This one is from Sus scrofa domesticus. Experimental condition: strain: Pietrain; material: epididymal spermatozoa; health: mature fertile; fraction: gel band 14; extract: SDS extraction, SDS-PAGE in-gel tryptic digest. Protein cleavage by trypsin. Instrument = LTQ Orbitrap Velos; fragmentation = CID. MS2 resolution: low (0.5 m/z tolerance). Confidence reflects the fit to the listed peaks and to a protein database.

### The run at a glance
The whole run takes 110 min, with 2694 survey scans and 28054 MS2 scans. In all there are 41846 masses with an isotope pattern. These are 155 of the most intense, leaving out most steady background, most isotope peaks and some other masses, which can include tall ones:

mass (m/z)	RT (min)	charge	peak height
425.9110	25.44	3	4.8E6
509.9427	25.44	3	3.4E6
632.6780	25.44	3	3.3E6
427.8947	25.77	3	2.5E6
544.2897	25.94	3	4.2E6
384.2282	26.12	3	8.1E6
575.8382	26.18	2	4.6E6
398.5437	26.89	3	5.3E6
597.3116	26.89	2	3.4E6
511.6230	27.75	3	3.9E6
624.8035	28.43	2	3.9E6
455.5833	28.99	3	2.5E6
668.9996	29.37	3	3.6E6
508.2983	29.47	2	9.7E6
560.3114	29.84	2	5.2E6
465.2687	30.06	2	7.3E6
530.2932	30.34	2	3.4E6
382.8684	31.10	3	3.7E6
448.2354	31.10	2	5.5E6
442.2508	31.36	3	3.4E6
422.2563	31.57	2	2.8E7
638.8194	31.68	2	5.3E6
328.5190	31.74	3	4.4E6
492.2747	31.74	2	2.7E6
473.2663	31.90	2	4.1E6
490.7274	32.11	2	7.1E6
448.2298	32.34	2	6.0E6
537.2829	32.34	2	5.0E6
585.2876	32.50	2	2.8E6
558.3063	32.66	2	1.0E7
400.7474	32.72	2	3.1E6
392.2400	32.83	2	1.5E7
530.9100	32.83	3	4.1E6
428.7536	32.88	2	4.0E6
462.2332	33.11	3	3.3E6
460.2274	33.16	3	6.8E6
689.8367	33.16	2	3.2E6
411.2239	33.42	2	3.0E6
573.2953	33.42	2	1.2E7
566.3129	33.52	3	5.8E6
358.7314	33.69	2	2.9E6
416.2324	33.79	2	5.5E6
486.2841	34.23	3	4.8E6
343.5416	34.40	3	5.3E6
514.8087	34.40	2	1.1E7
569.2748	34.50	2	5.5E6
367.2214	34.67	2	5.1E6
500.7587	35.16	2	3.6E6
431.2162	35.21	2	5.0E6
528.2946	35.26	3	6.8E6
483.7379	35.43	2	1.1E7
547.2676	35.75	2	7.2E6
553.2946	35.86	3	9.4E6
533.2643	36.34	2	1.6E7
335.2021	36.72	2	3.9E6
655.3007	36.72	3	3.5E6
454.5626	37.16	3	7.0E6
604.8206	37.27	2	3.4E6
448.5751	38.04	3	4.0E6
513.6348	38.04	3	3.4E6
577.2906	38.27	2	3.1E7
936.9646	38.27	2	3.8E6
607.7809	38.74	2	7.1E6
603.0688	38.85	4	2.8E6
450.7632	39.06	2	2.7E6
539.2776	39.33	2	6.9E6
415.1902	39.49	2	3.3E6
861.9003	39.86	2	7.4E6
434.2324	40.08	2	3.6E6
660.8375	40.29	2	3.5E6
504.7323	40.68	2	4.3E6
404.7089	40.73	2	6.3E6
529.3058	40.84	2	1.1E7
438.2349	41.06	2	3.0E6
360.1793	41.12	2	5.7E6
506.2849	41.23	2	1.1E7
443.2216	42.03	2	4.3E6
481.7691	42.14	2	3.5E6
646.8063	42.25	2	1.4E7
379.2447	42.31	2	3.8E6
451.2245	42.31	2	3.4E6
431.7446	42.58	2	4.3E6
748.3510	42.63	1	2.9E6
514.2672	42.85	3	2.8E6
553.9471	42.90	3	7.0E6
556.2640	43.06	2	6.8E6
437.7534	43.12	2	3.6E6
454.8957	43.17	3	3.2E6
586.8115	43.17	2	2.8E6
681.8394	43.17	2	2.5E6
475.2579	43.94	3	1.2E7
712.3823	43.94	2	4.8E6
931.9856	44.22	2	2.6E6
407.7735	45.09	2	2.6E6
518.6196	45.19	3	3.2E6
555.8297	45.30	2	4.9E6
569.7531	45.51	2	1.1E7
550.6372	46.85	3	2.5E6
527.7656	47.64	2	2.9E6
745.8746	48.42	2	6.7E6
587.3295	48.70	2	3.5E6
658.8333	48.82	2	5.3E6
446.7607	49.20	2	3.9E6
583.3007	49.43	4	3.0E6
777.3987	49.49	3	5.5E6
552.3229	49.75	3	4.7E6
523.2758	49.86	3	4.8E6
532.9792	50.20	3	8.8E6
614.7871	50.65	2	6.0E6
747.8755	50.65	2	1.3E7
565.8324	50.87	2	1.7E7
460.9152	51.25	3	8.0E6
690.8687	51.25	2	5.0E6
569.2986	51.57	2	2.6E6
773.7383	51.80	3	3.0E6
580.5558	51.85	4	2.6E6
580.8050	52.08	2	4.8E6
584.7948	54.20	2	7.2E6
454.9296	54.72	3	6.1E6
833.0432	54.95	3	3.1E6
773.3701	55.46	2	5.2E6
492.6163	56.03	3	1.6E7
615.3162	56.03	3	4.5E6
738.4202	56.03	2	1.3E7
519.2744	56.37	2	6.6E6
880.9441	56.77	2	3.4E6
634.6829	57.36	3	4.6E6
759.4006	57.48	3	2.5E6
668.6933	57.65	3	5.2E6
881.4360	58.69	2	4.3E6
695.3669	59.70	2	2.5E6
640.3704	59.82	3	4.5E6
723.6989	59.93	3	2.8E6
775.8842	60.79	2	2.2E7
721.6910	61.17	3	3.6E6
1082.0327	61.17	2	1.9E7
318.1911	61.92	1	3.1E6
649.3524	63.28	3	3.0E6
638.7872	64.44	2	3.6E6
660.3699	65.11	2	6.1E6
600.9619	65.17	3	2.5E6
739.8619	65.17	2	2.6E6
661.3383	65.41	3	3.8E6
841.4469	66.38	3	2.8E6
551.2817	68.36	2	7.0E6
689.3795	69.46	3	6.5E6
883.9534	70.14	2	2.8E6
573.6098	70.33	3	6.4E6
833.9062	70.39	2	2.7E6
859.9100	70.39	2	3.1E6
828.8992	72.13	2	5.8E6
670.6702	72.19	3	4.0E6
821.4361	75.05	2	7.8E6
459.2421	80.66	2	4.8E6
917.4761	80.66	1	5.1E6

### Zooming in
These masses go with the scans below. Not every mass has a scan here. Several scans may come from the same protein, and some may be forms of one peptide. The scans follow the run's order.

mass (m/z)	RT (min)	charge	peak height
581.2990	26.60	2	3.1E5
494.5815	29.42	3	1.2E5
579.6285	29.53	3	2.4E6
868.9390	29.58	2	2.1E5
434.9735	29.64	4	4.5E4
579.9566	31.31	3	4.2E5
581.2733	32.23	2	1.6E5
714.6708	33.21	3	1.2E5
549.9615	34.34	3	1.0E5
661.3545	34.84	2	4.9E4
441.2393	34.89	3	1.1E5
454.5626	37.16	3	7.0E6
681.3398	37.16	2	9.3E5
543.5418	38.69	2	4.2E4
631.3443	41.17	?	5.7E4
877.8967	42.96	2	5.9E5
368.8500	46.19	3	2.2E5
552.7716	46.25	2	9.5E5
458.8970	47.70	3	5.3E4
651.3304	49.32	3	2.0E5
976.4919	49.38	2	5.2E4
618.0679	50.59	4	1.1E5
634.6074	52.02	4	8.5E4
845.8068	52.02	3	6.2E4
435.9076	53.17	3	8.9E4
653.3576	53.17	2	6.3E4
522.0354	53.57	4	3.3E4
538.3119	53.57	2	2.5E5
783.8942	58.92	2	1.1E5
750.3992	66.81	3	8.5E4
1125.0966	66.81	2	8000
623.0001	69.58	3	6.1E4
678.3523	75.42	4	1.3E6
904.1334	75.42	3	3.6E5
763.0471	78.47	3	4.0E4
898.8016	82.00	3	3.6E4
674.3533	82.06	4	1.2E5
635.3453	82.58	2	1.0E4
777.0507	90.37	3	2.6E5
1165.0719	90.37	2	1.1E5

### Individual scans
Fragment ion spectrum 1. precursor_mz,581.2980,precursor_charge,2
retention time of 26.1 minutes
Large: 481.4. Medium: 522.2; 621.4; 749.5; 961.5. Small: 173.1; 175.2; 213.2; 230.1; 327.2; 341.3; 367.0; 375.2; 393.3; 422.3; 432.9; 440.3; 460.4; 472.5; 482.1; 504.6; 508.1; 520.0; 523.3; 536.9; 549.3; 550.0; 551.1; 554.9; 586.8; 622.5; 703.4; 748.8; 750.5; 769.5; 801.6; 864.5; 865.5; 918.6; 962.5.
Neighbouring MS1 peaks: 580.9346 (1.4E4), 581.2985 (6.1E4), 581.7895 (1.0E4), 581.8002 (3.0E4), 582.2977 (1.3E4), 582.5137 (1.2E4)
First choice: AEPDKVEAFR (confidence 99%)
Assignments: y1 = 175.2, y3 = 393.3, y4 = 522.2, y5 = 621.4, y6 = 749.5, y7 = 864.5, y7^2 = 432.9, y8 = 961.5, y8^2 = 481.4, b7 = 769.5, a2 = 173.1, y6 isotope = 750.5, y7 isotope = 865.5, y8 isotope = 962.5

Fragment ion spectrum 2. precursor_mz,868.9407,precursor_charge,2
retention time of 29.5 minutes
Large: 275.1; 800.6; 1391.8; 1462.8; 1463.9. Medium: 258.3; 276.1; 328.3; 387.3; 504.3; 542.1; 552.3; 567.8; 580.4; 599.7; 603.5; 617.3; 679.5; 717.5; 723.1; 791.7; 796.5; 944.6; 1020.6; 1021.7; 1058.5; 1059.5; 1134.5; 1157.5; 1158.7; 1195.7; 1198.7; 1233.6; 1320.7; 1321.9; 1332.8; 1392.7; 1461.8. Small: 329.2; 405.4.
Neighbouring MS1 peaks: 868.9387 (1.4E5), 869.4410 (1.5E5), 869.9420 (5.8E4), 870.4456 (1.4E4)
First choice: HHAAYVNNLNVVEEK (confidence 99%)
Assignments: y2 = 276.1, y3 = 405.4, y4 = 504.3, y5 = 603.5, y6 = 717.5, y8 = 944.6, y9 = 1058.5, y10 = 1157.5, y11 = 1320.7, y12 = 1391.8, y13 = 1462.8, y14^2 = 800.6, b2 = 275.1, b5 = 580.4, b6 = 679.5, b9 = 1020.6, b10 = 1134.5, b10^2 = 567.8, b11 = 1233.6, b11^2 = 617.3, b12 = 1332.8, b13 = 1461.8, y2-H2O = 258.3, y3-H2O = 387.3, y14-H2O^2 = 791.7, b3-H2O = 328.3, a5 = 552.3, y13-H2O^2 or b13-NH3^2 = 723.1, y9 isotope = 1059.5, y10 isotope = 1158.7, y11 isotope = 1321.9, y12 isotope = 1392.7, y13 isotope = 1463.9

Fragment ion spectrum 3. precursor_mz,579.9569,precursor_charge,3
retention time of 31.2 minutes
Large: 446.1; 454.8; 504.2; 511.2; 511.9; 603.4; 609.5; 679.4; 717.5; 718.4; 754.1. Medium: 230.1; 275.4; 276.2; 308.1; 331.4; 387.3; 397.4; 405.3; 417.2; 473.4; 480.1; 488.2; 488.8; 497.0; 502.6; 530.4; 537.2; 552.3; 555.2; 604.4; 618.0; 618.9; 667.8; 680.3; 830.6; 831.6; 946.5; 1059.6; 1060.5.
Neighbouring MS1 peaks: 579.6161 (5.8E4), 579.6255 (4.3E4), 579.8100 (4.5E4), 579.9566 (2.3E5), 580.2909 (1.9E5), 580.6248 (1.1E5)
Against scan 2, this peptide measures about 0.98 Da heavier. Recurring here: that scan's b6, y2, y3, y4, y5 and y6.
First choice: HHAAYVNN[Deamidated]LNVVEEK (confidence 70%) or HHAAYVN[Deamidated]NLNVVEEK (confidence 25%)
These differ only in where the modification sits.
Assignments for the first candidate: y2 = 276.2, y3 = 405.3, y4 = 504.2, y5 = 603.4, y6 = 717.5, y7 = 830.6, y8^2 = 473.4, y9 = 1059.6, y9^2 = 530.4, b4 = 417.2, b6 = 679.4, b7^2 = 397.4, b8^2 = 454.8, b9^2 = 511.2, b11^2 = 618.0, b12^2 = 667.8, y3-H2O = 387.3, a5 = 552.3, b6 isotope = 680.3, y6 isotope = 718.4, y7 isotope = 831.6, y9 isotope = 1060.5

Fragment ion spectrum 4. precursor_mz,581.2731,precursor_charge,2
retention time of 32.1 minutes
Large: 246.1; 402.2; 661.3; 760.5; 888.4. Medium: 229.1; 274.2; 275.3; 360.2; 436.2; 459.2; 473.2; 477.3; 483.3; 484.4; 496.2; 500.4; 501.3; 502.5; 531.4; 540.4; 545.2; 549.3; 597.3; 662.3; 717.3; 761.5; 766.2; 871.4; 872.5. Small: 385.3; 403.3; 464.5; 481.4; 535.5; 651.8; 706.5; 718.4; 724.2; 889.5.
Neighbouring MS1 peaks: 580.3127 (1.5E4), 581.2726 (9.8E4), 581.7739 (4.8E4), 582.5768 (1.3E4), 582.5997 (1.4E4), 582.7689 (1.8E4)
First choice: C[Carbamidomethyl]LQVTTVGM[Oxidation]H (confidence 99%)
Assignments: y3 = 360.2, y4 = 459.2, y6 = 661.3, y7 = 760.5, y8 = 888.4, b2 = 274.2, b3 = 402.2, b4 = 501.3, y8-NH3 = 871.4, b3-NH3 = 385.3, b4-H2O = 483.3, a2 = 246.1, a4 = 473.2, b3 isotope = 403.3, b4-H2O isotope = 484.4, y6 isotope = 662.3, y7 isotope = 761.5, y8-NH3 isotope = 872.5, y8 isotope = 889.5

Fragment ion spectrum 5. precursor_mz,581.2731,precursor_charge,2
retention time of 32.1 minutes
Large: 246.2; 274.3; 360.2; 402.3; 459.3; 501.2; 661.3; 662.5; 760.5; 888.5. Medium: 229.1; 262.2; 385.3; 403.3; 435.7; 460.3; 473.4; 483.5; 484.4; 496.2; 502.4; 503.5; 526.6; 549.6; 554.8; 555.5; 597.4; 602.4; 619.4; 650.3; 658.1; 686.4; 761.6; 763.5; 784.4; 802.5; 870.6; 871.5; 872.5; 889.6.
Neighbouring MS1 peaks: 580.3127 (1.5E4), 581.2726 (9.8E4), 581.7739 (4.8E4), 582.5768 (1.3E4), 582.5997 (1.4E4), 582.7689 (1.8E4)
Same precursor as scan 4 and at about the same time. The peaks in common include that scan's b2, b3, b4, y3, y4, y6, y7 and y8.
First choice: C[Carbamidomethyl]LQVTTVGM[Oxidation]H (confidence 99%)
Assignments: y3 = 360.2, y4 = 459.3, y6 = 661.3, y7 = 760.5, y8 = 888.5, b2 = 274.3, b3 = 402.3, b4 = 501.2, b5 = 602.4, b7 = 802.5, y8-NH3 = 871.5, b3-NH3 = 385.3, b6-NH3 = 686.4, b7-H2O = 784.4, a2 = 246.2, a4 = 473.4, b3 isotope = 403.3, y4 isotope = 460.3, b4 isotope = 502.4, y6 isotope = 662.5, y7 isotope = 761.6, y8 isotope = 889.6

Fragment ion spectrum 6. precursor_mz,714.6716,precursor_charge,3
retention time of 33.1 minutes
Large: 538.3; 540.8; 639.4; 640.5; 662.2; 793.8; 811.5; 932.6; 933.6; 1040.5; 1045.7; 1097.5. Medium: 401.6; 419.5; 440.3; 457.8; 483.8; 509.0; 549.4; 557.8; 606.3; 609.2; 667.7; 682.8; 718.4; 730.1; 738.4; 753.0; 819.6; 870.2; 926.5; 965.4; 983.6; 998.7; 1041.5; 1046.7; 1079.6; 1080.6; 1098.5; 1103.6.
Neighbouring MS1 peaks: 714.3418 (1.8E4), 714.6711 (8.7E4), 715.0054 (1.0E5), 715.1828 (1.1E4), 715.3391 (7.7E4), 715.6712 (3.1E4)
First choice: ATSKGC[Carbamidomethyl]ITIIGGGDTATC[Carbamidomethyl]C[Carbamidomethyl]AK (confidence 99%)
Assignments: y4 = 538.3, y5 = 639.4, y7 = 811.5, y8 = 926.5, y9 = 983.6, y10 = 1040.5, y11 = 1097.5, y11^2 = 549.4, y13^2 = 662.2, b7 = 718.4, b8 = 819.6, b9 = 932.6, b10 = 1045.7, b13^2 = 609.2, b20^2 = 998.7, y5 isotope = 640.5, y10 isotope = 1041.5, b10 isotope = 1046.7, y11 isotope = 1098.5

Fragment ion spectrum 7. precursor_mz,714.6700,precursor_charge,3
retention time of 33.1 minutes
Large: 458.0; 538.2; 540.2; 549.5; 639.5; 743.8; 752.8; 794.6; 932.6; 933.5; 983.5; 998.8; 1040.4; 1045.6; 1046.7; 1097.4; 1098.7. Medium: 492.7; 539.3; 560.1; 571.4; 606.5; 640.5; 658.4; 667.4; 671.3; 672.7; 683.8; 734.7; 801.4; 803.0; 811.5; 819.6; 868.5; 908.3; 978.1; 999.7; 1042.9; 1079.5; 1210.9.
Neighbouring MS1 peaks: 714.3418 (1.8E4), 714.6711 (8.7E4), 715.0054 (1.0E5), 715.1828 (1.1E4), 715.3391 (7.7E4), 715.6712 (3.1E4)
Same precursor as scan 6 and at about the same time. Recurring here: scan 6's b20^2, y4, y5, y7, y9, y10, y11 and y11^2.
First choice: ATSKGC[Carbamidomethyl]ITIIGGGDTATC[Carbamidomethyl]C[Carbamidomethyl]AK (confidence 90%)
Assignments: y4 = 538.2, y5 = 639.5, y7 = 811.5, y9 = 983.5, y10 = 1040.4, y11 = 1097.4, y11^2 = 549.5, b8 = 819.6, b9 = 932.6, b10 = 1045.6, b16^2 = 752.8, b17^2 = 803.0, b20^2 = 998.8, b8-H2O = 801.4, y4 isotope = 539.3, y5 isotope = 640.5, b9 isotope = 933.5

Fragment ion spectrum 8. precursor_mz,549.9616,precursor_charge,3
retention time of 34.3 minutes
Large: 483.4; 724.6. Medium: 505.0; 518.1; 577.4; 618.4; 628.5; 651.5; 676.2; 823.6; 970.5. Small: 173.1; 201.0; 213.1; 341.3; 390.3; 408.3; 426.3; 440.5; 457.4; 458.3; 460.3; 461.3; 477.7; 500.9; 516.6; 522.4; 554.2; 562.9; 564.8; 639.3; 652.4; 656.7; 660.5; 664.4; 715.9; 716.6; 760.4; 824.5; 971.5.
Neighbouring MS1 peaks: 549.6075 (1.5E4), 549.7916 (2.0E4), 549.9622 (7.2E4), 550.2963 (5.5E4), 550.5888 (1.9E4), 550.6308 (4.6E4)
First choice: AEPDKVEAFRASLSK (confidence 99%)
Assignments: y8^2 = 440.5, y9^2 = 505.0, y11^2 = 618.4, y12^2 = 676.2, y13^2 = 724.6, y13^3 = 483.4, b2 = 201.0, b12^2 = 651.5, b9-NH3 = 970.5, a2 = 173.1, b9-NH3 isotope = 971.5

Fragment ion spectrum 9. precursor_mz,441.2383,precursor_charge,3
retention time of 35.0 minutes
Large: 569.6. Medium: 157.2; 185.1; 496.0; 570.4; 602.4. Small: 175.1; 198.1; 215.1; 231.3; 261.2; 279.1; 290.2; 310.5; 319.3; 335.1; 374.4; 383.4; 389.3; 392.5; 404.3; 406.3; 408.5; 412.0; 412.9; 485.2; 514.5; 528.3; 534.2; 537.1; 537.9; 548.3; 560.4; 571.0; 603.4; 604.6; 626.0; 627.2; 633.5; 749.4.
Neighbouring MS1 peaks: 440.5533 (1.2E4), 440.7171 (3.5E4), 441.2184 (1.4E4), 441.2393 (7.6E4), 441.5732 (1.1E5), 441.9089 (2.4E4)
First choice: ALM[Oxidation]DEIVKATSK (confidence 99%)
Assignments: y3 = 335.1, y4 = 406.3, y5 = 534.2, y9^2 = 496.0, y10^2 = 569.6, b2 = 185.1, a2 = 157.2

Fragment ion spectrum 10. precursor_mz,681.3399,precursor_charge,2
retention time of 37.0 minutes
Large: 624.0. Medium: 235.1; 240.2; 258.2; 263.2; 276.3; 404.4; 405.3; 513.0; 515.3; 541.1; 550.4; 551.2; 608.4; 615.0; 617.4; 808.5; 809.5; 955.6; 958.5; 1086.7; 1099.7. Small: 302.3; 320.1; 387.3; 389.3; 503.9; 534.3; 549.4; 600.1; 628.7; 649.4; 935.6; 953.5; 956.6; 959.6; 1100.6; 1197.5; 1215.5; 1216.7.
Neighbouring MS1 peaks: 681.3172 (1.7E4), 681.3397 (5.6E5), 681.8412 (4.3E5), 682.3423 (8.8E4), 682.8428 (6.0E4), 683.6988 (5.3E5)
First choice: DFGSFEKFKEK (confidence 99%)
Assignments: y2 = 276.3, y3 = 404.4, y6 = 808.5, y7 = 955.6, y9 = 1099.7, y9^2 = 550.4, y10^2 = 624.0, b2 = 263.2, b3 = 320.1, b8 = 958.5, b9 = 1086.7, b10 = 1215.5, b10^2 = 608.4, y2-H2O = 258.2, y3-NH3 = 387.3, y4-NH3 = 534.3, y8-H2O^2 = 513.0, y10-H2O^2 = 615.0, b3-H2O = 302.3, b4-H2O = 389.3, a2 = 235.1, y6 isotope = 809.5, y7 isotope = 956.6, b8 isotope = 959.6, y9 isotope = 1100.6

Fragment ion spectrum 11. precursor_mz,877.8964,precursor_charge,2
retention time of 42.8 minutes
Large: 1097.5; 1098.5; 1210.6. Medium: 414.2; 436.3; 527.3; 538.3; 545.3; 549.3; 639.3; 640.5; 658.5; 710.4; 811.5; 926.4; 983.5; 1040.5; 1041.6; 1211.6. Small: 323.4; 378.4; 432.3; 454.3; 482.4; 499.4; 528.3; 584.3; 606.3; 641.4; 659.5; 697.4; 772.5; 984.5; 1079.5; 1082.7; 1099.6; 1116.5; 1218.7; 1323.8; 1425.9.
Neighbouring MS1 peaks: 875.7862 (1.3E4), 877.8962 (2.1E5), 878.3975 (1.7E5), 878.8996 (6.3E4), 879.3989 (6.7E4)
Against scan 7, this peptide measures about 387.21 Da lighter. Shared peaks include scan 7's y4, y5, y9, y10, y11 and y11^2. Shifted by that mass: that scan's b8 to 432.3 (b4 here), b9 to 545.3 (b5 here), b10 to 658.5 (b6 here).
First choice: GC[Carbamidomethyl]ITIIGGGDTATC[Carbamidomethyl]C[Carbamidomethyl]AK (confidence 99%)
Assignments: y3 = 378.4, y4 = 538.3, y5 = 639.3, y6 = 710.4, y8 = 926.4, y9 = 983.5, y10 = 1040.5, y11 = 1097.5, y11^2 = 549.3, y12 = 1210.6, y13 = 1323.8, b4 = 432.3, b5 = 545.3, b6 = 658.5, b8 = 772.5, b12 = 1116.5, y11-H2O = 1079.5, b4-H2O = 414.2, b5-H2O = 527.3, b7-H2O = 697.4, y7 or b9-H2O = 811.5, b6 isotope = 659.5, y9 isotope = 984.5, y10 isotope = 1041.6, y11 isotope = 1098.5, y12 isotope = 1211.6

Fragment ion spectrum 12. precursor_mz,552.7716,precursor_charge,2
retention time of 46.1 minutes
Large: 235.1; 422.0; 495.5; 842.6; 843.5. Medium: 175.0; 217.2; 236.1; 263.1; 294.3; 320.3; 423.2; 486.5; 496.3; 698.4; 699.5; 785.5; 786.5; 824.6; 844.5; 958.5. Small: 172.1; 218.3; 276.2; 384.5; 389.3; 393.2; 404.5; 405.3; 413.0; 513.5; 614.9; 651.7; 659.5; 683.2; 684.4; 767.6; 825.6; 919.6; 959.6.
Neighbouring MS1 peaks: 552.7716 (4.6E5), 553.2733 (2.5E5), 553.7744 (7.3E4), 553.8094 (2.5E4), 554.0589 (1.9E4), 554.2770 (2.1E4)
Compared with scan 10, this peptide measures about 257.14 Da lighter. Recurring here: that scan's b2, b3 and b8. Moved by the same mass, divided by the ion's charge: that scan's y7 to 698.4 (y5 here), y9 to 842.6 (y7 here), y9^2 to 422.0 (y7^2 here), y10^2 to 495.5 (y8^2 here).
First choice: DFGSFEKFK (confidence 99%)
Assignments: y2 = 294.3, y5 = 698.4, y6 = 785.5, y6^2 = 393.2, y7 = 842.6, y7^2 = 422.0, y8^2 = 495.5, b2 = 263.1, b3 = 320.3, b8 = 958.5, y3-H2O = 404.5, y3-NH3 = 405.3, y6-H2O = 767.6, y8-H2O^2 = 486.5, b4-H2O = 389.3, a2 = 235.1, y5 isotope = 699.5, y6 isotope = 786.5, y7 isotope = 843.5, b8 isotope = 959.6

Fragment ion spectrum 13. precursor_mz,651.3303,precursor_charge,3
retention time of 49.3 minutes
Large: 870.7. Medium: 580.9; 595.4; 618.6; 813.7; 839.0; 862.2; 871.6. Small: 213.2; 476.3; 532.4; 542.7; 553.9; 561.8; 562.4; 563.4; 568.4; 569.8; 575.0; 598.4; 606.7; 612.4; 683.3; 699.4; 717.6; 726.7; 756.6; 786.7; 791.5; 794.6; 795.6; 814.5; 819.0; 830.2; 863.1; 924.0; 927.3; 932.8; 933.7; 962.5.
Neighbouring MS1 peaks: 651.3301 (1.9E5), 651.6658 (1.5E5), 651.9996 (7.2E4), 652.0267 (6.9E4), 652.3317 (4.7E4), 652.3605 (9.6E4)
First choice: VLNNM[Oxidation]EIGASLFDKEGAK (confidence 99%)
Assignments: y5 = 532.4, y7 = 794.6, y11^2 = 561.8, y14^2 = 756.6, y15^2 = 813.7, y16^2 = 870.7, y16^3 = 580.9, b2 = 213.2, y16-NH3^2 = 862.2, y12^2 or y17^3 = 618.6, y7 isotope = 795.6

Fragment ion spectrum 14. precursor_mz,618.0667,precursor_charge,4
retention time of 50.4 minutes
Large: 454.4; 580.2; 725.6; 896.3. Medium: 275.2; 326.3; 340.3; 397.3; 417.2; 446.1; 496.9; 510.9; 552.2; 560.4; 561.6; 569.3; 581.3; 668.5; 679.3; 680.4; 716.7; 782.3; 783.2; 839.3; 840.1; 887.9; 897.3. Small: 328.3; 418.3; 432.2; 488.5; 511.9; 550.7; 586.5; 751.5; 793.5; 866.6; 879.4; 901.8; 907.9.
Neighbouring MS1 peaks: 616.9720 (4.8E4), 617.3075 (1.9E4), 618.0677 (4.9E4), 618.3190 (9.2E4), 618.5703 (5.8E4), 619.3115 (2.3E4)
Compared with scan 2, the neutral mass is about 732.37 Da heavier. The peaks in common include scan 2's b2, b5 and b6.
First choice: HHAAYVNNLNVVEEKYQEALK (confidence 99%)
Assignments: y6 = 751.5, y7 = 879.4, y9^2 = 569.3, y11^2 = 668.5, y11^3 = 446.1, y12^2 = 725.6, y13^2 = 782.3, y14^2 = 839.3, y15^2 = 896.3, b2 = 275.2, b4 = 417.2, b5 = 580.2, b6 = 679.3, b6^2 = 340.3, b7 = 793.5, b7^2 = 397.3, b8^2 = 454.4, b9^2 = 510.9, a5 = 552.2, b4 isotope = 418.3, b5 isotope = 581.3, b6 isotope = 680.4

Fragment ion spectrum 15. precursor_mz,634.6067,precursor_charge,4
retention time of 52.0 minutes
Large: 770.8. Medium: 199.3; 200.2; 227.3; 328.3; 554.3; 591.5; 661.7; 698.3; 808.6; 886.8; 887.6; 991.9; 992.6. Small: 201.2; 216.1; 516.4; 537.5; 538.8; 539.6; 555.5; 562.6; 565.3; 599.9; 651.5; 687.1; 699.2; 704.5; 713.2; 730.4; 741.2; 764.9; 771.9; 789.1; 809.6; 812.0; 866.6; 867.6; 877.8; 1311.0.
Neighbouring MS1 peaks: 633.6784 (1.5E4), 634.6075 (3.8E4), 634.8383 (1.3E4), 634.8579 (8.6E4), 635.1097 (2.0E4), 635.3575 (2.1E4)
First choice: LLAQQPLPVHQPHPLVSEGFTVK (confidence 99%)
Assignments: y8 = 866.6, y10^2 = 538.8, y12 = 1311.0, y16^2 = 886.8, y16^3 = 591.5, y18^2 = 991.9, y21^3 = 770.8, y22^3 = 808.6, b2 = 227.3, b5 = 554.3, b6 = 651.5, y19-H2O^3 = 698.3, a2 = 199.3, y18^3 or b12^2 = 661.7

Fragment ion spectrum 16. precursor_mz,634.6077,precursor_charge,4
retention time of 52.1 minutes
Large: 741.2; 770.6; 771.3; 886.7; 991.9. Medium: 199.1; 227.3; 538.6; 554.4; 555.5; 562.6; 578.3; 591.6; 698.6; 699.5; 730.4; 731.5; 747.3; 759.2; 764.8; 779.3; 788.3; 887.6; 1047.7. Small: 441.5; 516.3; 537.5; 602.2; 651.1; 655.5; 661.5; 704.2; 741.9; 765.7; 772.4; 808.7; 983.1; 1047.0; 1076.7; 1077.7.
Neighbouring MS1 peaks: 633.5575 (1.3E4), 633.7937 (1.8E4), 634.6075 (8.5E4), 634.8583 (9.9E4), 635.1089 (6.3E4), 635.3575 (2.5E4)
Same precursor as scan 15 and at about the same time. Recurring here: that scan's b2, b5, y16^2, y16^3 and y18^2.
First choice: LLAQQPLPVHQPHPLVSEGFTVK (confidence 90%)
Assignments: y10 = 1076.7, y14^2 = 788.3, y16^2 = 886.7, y16^3 = 591.6, y18^2 = 991.9, y18^3 = 661.5, y19^3 = 704.2, b2 = 227.3, b5 = 554.4, b13^2 = 730.4, b14^2 = 779.3, b5-NH3 = 537.5

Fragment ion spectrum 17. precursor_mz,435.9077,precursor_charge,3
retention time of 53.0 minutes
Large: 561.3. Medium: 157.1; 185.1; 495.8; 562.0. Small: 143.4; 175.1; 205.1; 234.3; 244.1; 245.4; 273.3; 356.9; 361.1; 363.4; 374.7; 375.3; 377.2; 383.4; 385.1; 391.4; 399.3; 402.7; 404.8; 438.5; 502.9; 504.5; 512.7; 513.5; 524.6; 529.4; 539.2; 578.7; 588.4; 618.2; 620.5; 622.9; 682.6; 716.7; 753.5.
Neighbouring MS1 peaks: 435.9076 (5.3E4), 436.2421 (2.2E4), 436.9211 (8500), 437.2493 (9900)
Relative to scan 9, this peptide measures about 15.99 Da lighter. Shared peaks include scan 9's b2 and y9^2. Moved by the same mass, divided by the ion's charge: scan 9's y10^2 to 561.3.
First choice: ALMDEIVKATSK (confidence 90%)
Assignments: y9^2 = 495.8, y10^2 = 561.3, y10^3 = 374.7, y11^2 = 618.2, b2 = 185.1, a2 = 157.1

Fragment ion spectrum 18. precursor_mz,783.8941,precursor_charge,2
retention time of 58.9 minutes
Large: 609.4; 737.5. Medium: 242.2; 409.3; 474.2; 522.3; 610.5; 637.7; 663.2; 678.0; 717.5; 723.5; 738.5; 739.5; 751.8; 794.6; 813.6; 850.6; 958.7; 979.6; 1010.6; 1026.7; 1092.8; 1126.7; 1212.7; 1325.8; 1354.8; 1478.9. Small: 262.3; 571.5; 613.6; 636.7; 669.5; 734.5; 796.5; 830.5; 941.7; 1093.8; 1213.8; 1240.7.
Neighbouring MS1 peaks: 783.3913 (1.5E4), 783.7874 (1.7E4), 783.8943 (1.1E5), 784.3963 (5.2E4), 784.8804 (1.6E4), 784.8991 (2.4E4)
First choice: VLNNM[Oxidation]EIGASLFDK (confidence 99%)
Assignments: y2 = 262.3, y3 = 409.3, y4 = 522.3, y5 = 609.4, y7 = 737.5, y8 = 850.6, y9 = 979.6, y10 = 1126.7, y11 = 1240.7, y12 = 1354.8, y12^2 = 678.0, y13^2 = 734.5, b6 = 717.5, b7 = 830.5, b5-NH3 = 571.5, b7-NH3 = 813.6, b9-NH3 = 941.7, y5 isotope = 610.5, y7 isotope = 738.5

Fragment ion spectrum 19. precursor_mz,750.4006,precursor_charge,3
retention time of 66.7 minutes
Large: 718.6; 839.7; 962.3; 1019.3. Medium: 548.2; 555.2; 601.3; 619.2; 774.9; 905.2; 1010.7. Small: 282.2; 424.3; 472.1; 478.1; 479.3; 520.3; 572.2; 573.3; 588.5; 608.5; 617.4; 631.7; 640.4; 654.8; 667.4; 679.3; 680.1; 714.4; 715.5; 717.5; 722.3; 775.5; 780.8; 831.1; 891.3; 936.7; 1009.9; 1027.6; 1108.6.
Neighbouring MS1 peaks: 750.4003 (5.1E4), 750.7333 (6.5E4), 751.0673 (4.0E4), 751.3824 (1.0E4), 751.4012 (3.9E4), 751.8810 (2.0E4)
First choice: VLNNMEIGASLFDKEGATIVK (confidence 90%)
Assignments: y6 = 588.5, y14^2 = 718.6, y15^2 = 774.9, y16^2 = 839.7, y17^2 = 905.2, y18^2 = 962.3, y19^2 = 1019.3, b5 = 572.2, b4-NH3 = 424.3, b5-NH3 = 555.2

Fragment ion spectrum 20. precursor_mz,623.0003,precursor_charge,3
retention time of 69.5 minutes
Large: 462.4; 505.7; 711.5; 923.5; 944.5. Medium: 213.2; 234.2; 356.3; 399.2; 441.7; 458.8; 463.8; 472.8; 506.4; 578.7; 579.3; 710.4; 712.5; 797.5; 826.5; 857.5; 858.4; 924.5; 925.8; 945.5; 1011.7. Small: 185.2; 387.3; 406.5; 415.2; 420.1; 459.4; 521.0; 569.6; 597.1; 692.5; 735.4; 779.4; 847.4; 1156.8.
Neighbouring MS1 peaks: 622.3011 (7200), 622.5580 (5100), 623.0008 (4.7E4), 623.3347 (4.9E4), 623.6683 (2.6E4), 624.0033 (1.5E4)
First choice: GGHFPTIFSPDPNLVLR (confidence 99%)
Assignments: y3 = 387.3, y6 = 711.5, y7 = 826.5, y8 = 923.5, y8^2 = 462.4, y9^2 = 505.7, y13^2 = 735.4, b4 = 399.2, b7 = 710.4, b8 = 857.5, b9 = 944.5, b9^2 = 472.8, b11 = 1156.8, b11^2 = 578.7, b16^2 = 847.4, b7-H2O = 692.5, b9-H2O^2 = 463.8, y6 isotope = 712.5, b8 isotope = 858.4, y8 isotope = 924.5, b9 isotope = 945.5

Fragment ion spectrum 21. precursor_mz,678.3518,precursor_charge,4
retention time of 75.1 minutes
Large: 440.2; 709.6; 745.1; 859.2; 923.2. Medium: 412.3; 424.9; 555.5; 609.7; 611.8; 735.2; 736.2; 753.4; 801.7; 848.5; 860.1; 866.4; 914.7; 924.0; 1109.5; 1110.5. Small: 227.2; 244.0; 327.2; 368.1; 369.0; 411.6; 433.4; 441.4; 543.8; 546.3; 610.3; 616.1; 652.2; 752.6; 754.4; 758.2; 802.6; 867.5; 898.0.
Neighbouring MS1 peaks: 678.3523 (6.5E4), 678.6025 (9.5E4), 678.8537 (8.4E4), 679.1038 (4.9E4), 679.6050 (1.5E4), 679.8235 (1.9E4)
First choice: [Acetyl]-M[Oxidation]HIPESLQDLADSEAVQFLKRPK (confidence 98%)
Assignments: y2 = 244.0, y11^2 = 652.2, y12^2 = 709.6, y13^2 = 745.1, y14^2 = 801.7, y15^2 = 859.2, y16^2 = 923.2, b2 = 327.2, b3 = 440.2, b6 = 753.4, b7 = 866.4, b9 = 1109.5, b9^2 = 555.5, b10^2 = 611.8, b16^2 = 898.0, y2-NH3 = 227.2, b6-H2O = 735.2, b7-H2O^2 = 424.9, a3 = 412.3, b15^2 or b7-H2O = 848.5, b6-H2O isotope = 736.2, b6 isotope = 754.4, b7 isotope = 867.5

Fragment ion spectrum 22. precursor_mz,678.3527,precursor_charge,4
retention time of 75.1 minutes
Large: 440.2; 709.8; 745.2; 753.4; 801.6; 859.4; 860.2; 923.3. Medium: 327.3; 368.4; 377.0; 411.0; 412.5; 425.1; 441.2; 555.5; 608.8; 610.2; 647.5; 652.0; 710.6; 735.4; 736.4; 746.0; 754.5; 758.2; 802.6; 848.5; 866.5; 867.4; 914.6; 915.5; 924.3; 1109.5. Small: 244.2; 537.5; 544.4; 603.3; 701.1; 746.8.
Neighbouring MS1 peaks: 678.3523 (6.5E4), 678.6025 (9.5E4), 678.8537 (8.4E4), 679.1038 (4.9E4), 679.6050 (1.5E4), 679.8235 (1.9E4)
Same precursor as scan 21 and at about the same time. Recurring here: scan 21's b9^2, y2, y11^2, y12^2, y13^2, y14^2, y15^2 and y16^2.
First choice: [Acetyl]-M[Oxidation]HIPESLQDLADSEAVQFLKRPK (confidence 98%)
Assignments: y2 = 244.2, y11^2 = 652.0, y12^2 = 709.8, y13^2 = 745.2, y14^2 = 801.6, y15^2 = 859.4, y16^2 = 923.3, y20^3 = 758.2, b2 = 327.3, b3 = 440.2, b4 = 537.5, b6 = 753.4, b7 = 866.5, b9 = 1109.5, b9^2 = 555.5, b11^2 = 647.5, y12-NH3^2 = 701.1, b6-H2O = 735.4, b15^2 or b7-H2O = 848.5, b3 isotope = 441.2, b6-H2O isotope = 736.4, b6 isotope = 754.5

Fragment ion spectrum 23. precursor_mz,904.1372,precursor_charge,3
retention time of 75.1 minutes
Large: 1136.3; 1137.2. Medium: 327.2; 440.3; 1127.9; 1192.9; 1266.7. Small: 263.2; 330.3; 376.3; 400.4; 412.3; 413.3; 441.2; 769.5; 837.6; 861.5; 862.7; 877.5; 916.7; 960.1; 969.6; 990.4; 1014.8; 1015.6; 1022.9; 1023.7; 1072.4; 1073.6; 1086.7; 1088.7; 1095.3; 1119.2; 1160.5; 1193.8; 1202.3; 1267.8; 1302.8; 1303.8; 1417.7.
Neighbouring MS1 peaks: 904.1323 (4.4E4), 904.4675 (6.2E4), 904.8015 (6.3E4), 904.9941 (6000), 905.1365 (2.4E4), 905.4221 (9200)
First choice: [Acetyl]-M[Oxidation]HIPESLQDLADSEAVQFLKRPK (confidence 90%)
Assignments: y3 = 400.4, y7 = 916.7, y9 = 1086.7, y11 = 1302.8, y12 = 1417.7, y20^2 = 1136.3, y21^2 = 1192.9, b2 = 327.2, b3 = 440.3, y20-NH3^2 = 1127.9, a3 = 412.3, b3 isotope = 441.2, y11 isotope = 1303.8

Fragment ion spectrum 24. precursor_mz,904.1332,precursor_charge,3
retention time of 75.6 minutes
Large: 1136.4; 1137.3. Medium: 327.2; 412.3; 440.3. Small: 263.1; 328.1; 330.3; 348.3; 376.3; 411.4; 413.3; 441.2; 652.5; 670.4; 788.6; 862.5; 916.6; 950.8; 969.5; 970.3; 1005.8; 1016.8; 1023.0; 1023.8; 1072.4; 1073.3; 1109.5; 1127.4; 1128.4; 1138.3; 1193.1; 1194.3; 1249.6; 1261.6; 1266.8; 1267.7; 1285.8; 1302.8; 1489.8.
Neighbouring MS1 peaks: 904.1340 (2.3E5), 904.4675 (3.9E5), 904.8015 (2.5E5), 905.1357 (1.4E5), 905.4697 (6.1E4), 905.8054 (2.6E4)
Same neutral mass as scan 21, in a different charge state. The peaks in common include scan 21's b2, b3 and b9.
First choice: [Acetyl]-M[Oxidation]HIPESLQDLADSEAVQFLKRPK (confidence 90%)
Assignments: y6 = 788.6, y7 = 916.6, y11 = 1302.8, y20^2 = 1136.4, y22^2 = 1261.6, b2 = 327.2, b3 = 440.3, b9 = 1109.5, a3 = 412.3, b3 isotope = 441.2

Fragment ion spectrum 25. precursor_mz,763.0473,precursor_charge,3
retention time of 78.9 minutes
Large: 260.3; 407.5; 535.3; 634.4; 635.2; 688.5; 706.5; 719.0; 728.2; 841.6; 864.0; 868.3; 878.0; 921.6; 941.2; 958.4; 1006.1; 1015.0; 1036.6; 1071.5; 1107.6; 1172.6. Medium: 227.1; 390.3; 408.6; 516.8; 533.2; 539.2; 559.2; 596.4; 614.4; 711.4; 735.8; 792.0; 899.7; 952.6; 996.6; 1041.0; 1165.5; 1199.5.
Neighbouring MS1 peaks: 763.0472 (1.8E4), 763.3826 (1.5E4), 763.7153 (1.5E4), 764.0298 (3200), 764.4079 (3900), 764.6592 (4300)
First choice: M[Oxidation]HIPESLQDLADSEAVQFLK (confidence 99%)
Assignments: y2 = 260.3, y3 = 407.5, y4 = 535.3, y5 = 634.4, y8 = 921.6, y9 = 1036.6, y10 = 1107.6, b6 = 711.4, b8 = 952.6, b14^2 = 792.0, b17^2 = 941.2, b19^2 = 1071.5, y3-NH3 = 390.3, a5 = 596.4, y3 isotope = 408.6

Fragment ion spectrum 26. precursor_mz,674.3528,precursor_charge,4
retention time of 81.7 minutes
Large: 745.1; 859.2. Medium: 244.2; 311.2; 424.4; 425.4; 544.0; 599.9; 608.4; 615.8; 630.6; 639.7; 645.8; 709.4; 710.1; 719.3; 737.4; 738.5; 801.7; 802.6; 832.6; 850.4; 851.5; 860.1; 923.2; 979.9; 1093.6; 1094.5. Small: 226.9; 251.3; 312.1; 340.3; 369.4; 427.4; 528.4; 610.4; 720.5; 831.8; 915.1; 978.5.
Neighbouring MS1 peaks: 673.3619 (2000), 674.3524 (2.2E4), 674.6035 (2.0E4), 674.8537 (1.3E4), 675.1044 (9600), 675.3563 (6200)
Relative to scan 24, this peptide measures about 16.00 Da lighter. Shifted by that mass: scan 24's b2 to 311.2, b3 to 424.4, b9 to 1093.6.
First choice: [Acetyl]-MHIPESLQDLADSEAVQFLKRPK (confidence 99%)
Assignments: y2 = 244.2, y4 = 528.4, y9^2 = 544.0, y10^2 = 608.4, y12^2 = 709.4, y13^2 = 745.1, y14^2 = 801.7, y15^2 = 859.2, y16^2 = 923.2, y16^3 = 615.8, y17^2 = 979.9, b2 = 311.2, b3 = 424.4, b6 = 737.4, b6^2 = 369.4, b8 = 978.5, b9 = 1093.6, b11^2 = 639.7, b6-H2O = 719.3, b11-H2O^2 = 630.6, b6-H2O isotope = 720.5, b6 isotope = 738.5, b9 isotope = 1094.5

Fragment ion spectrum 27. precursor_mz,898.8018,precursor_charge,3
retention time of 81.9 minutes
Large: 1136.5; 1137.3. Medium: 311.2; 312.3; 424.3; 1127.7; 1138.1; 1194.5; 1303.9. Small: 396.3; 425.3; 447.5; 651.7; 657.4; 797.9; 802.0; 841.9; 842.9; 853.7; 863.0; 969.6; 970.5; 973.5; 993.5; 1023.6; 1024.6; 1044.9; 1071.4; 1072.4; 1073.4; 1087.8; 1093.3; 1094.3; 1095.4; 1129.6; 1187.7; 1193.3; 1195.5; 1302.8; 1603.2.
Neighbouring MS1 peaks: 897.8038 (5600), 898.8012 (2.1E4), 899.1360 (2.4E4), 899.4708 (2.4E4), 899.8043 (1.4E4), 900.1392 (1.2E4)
Against scan 24, the neutral mass is about 15.99 Da lighter. The peaks in common include scan 24's y11 and y20^2. Shifted by that mass: scan 24's b2 to 311.2, b3 to 424.3.
First choice: [Acetyl]-MHIPESLQDLADSEAVQFLKRPK (confidence 90%)
Assignments: y11 = 1302.8, y19^2 = 1087.8, y20^2 = 1136.5, b2 = 311.2, b3 = 424.3, a3 = 396.3, b3 isotope = 425.3

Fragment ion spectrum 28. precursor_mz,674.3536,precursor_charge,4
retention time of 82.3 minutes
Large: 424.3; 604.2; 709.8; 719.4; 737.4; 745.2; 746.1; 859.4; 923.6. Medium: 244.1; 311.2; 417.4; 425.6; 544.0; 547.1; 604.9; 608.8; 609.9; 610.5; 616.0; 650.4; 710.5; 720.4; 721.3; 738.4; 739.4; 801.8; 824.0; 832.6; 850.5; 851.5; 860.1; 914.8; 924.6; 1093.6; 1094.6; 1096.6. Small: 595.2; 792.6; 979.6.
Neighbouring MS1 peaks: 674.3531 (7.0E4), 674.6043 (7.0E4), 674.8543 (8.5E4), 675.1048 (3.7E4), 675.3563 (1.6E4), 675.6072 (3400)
Same precursor as scan 26. Shared peaks include scan 26's y2, y9^2, y12^2, y13^2, y14^2, y15^2, y16^3 and y17^2.
First choice: [Acetyl]-MHIPESLQDLADSEAVQFLKRPK (confidence 99%)
Assignments: y2 = 244.1, y9^2 = 544.0, y12^2 = 709.8, y13^2 = 745.2, y14^2 = 801.8, y15^2 = 859.4, y16^3 = 616.0, y17^2 = 979.6, b2 = 311.2, b3 = 424.3, b5 = 650.4, b6 = 737.4, b7 = 850.5, b9 = 1093.6, b10^2 = 604.2, y14-H2O^2 = 792.6, b6-H2O = 719.4, b6-H2O isotope = 720.4, b6 isotope = 738.4, b7 isotope = 851.5, b9 isotope = 1094.6

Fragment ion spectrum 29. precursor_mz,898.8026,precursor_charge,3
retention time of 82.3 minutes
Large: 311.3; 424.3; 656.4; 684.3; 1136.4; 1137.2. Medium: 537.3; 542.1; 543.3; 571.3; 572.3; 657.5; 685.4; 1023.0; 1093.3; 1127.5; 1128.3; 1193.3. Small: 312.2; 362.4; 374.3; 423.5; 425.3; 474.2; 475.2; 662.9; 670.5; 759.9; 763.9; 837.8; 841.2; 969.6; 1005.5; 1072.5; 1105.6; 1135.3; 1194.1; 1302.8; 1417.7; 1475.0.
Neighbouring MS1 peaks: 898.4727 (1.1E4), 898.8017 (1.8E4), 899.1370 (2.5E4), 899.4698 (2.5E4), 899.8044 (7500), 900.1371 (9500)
The same neutral mass as scan 28, at another charge and at about the same time. Shared peaks include scan 28's b2, b3 and b9.
First choice: [Acetyl]-MHIPESLQDLADSEAVQFLKRPK (confidence 90%)
Assignments: y11 = 1302.8, y12 = 1417.7, y18^2 = 1023.0, y20^2 = 1136.4, b2 = 311.3, b3 = 424.3, b9 = 1093.3, y20-H2O^2 or y20-NH3^2 = 1127.5, b3 isotope = 425.3

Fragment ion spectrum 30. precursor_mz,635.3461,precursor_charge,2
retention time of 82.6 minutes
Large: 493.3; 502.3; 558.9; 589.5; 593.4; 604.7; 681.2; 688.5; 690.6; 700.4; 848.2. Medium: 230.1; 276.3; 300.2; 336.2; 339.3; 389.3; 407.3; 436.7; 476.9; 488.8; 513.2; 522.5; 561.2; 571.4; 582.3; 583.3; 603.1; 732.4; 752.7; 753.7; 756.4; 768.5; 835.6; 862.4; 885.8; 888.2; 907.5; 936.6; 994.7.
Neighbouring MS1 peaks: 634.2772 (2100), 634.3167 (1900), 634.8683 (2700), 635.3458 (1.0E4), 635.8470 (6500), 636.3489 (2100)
First choice: ADFTFVSLLTR (confidence 99%)
Assignments: y2 = 276.3, y3 = 389.3, y4 = 502.3, y5 = 589.5, y6 = 688.5, y7 = 835.6, y8 = 936.6, b5 = 582.3, b6 = 681.2, b7 = 768.5, b9 = 994.7, y5-H2O = 571.4, a4 = 407.3

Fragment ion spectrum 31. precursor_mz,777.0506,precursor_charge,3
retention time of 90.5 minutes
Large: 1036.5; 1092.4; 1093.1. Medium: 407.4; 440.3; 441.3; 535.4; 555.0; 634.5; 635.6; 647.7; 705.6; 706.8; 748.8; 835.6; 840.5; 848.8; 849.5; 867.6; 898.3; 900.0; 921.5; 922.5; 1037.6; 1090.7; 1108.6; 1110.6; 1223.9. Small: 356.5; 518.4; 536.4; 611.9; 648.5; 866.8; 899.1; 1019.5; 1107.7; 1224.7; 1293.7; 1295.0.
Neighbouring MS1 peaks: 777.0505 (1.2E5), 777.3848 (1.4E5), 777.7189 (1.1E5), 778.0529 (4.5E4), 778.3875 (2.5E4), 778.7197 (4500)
Compared with scan 25, this peptide measures about 42.01 Da heavier. Recurring here: that scan's y3, y4, y5, y8, y9 and y10. Shifted by that mass, divided by the ion's charge: scan 25's b19^2 to 1092.4.
First choice: [Acetyl]-M[Oxidation]HIPESLQDLADSEAVQFLK (confidence 99%)
Assignments: y3 = 407.4, y4 = 535.4, y5 = 634.5, y6 = 705.6, y8 = 921.5, y9 = 1036.5, y10 = 1107.7, b3 = 440.3, b10^2 = 611.9, b11 = 1293.7, b11^2 = 647.7, b15^2 = 848.8, b16^2 = 898.3, b19^2 = 1092.4, y4-NH3 = 518.4, y9-NH3 = 1019.5, y10-NH3 = 1090.7, y9 isotope = 1037.6

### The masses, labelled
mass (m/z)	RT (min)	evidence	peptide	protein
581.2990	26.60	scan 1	AEPDKVEAFR	PGK2
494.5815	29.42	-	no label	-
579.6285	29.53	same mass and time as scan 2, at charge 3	HHAAYVNNLNVVEEK	SOD2
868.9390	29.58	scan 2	HHAAYVNNLNVVEEK	SOD2
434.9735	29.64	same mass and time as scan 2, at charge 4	HHAAYVNNLNVVEEK	SOD2
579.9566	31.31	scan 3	HHAAYVNN[Deamidated]LNVVEEK (site uncertain)	SOD2
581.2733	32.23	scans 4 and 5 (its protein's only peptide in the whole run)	C[Carbamidomethyl]LQVTTVGM[Oxidation]H	Nicotinamide riboside kinase 1 (A0A4X1W345) (rests on one peptide)
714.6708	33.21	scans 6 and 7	ATSKGC[Carbamidomethyl]ITIIGGGDTATC[Carbamidomethyl]C[Carbamidomethyl]AK	PGK2
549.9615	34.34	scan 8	AEPDKVEAFRASLSK	PGK2
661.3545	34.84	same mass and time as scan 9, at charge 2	ALM[Oxidation]DEIVKATSK	PGK2
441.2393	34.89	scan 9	ALM[Oxidation]DEIVKATSK	PGK2
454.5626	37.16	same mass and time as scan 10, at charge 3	DFGSFEKFKEK	SOD2
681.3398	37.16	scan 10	DFGSFEKFKEK	SOD2
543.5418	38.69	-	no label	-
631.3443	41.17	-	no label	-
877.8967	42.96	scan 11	GC[Carbamidomethyl]ITIIGGGDTATC[Carbamidomethyl]C[Carbamidomethyl]AK	PGK2 (or a close relative)
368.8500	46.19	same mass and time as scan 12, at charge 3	DFGSFEKFK	SOD2
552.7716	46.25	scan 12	DFGSFEKFK	SOD2
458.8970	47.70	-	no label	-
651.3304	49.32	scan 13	VLNNM[Oxidation]EIGASLFDKEGAK	a variant or close relative of PGK2
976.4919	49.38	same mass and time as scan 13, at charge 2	VLNNM[Oxidation]EIGASLFDKEGAK	a variant or close relative of PGK2
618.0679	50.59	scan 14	HHAAYVNNLNVVEEKYQEALK	SOD2
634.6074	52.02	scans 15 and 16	LLAQQPLPVHQPHPLVSEGFTVK	PACRG
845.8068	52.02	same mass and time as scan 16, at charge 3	LLAQQPLPVHQPHPLVSEGFTVK	PACRG
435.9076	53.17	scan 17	ALMDEIVKATSK	PGK2
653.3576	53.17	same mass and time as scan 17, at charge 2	ALMDEIVKATSK	PGK2
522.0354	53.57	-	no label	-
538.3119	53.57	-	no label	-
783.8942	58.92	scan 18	VLNNM[Oxidation]EIGASLFDK	PGK2
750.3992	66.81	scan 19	VLNNMEIGASLFDKEGATIVK	PGK2
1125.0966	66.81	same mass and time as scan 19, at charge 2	VLNNMEIGASLFDKEGATIVK	PGK2
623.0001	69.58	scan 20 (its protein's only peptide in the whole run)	GGHFPTIFSPDPNLVLR	CIMIP2C (rests on one peptide)
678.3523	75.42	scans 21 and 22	[Acetyl]-M[Oxidation]HIPESLQDLADSEAVQFLKRPK	SYNGR4
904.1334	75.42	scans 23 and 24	[Acetyl]-M[Oxidation]HIPESLQDLADSEAVQFLKRPK	SYNGR4
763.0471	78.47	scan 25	M[Oxidation]HIPESLQDLADSEAVQFLK	SYNGR4
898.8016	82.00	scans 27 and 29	[Acetyl]-MHIPESLQDLADSEAVQFLKRPK	SYNGR4
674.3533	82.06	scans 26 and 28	[Acetyl]-MHIPESLQDLADSEAVQFLKRPK	SYNGR4
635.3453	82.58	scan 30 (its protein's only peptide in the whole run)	ADFTFVSLLTR	DNAH1 (rests on one peptide)
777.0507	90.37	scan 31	[Acetyl]-M[Oxidation]HIPESLQDLADSEAVQFLK	SYNGR4
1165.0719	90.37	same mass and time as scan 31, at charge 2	[Acetyl]-M[Oxidation]HIPESLQDLADSEAVQFLK	SYNGR4

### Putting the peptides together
- Scans 1, 6, 7, 8, 9, 11, 13, 17, 18 and 19: 8 peptides of Phosphoglycerate kinase 2 (PGK2, Q6RI85) or of its close relatives.
- Scans 2, 3, 10, 12 and 14: 4 peptides of Superoxide dismutase [Mn], mitochondrial (SOD2, P28768). These scans cover residues 14-34 and 84-94 of its 144 residues.
- Scans 21, 22, 23, 24, 25, 26, 27, 28, 29 and 31: 2 peptides of Synaptogyrin (SYNGR4, F1RL96). These scans cover residues 1-23 of its 234 residues.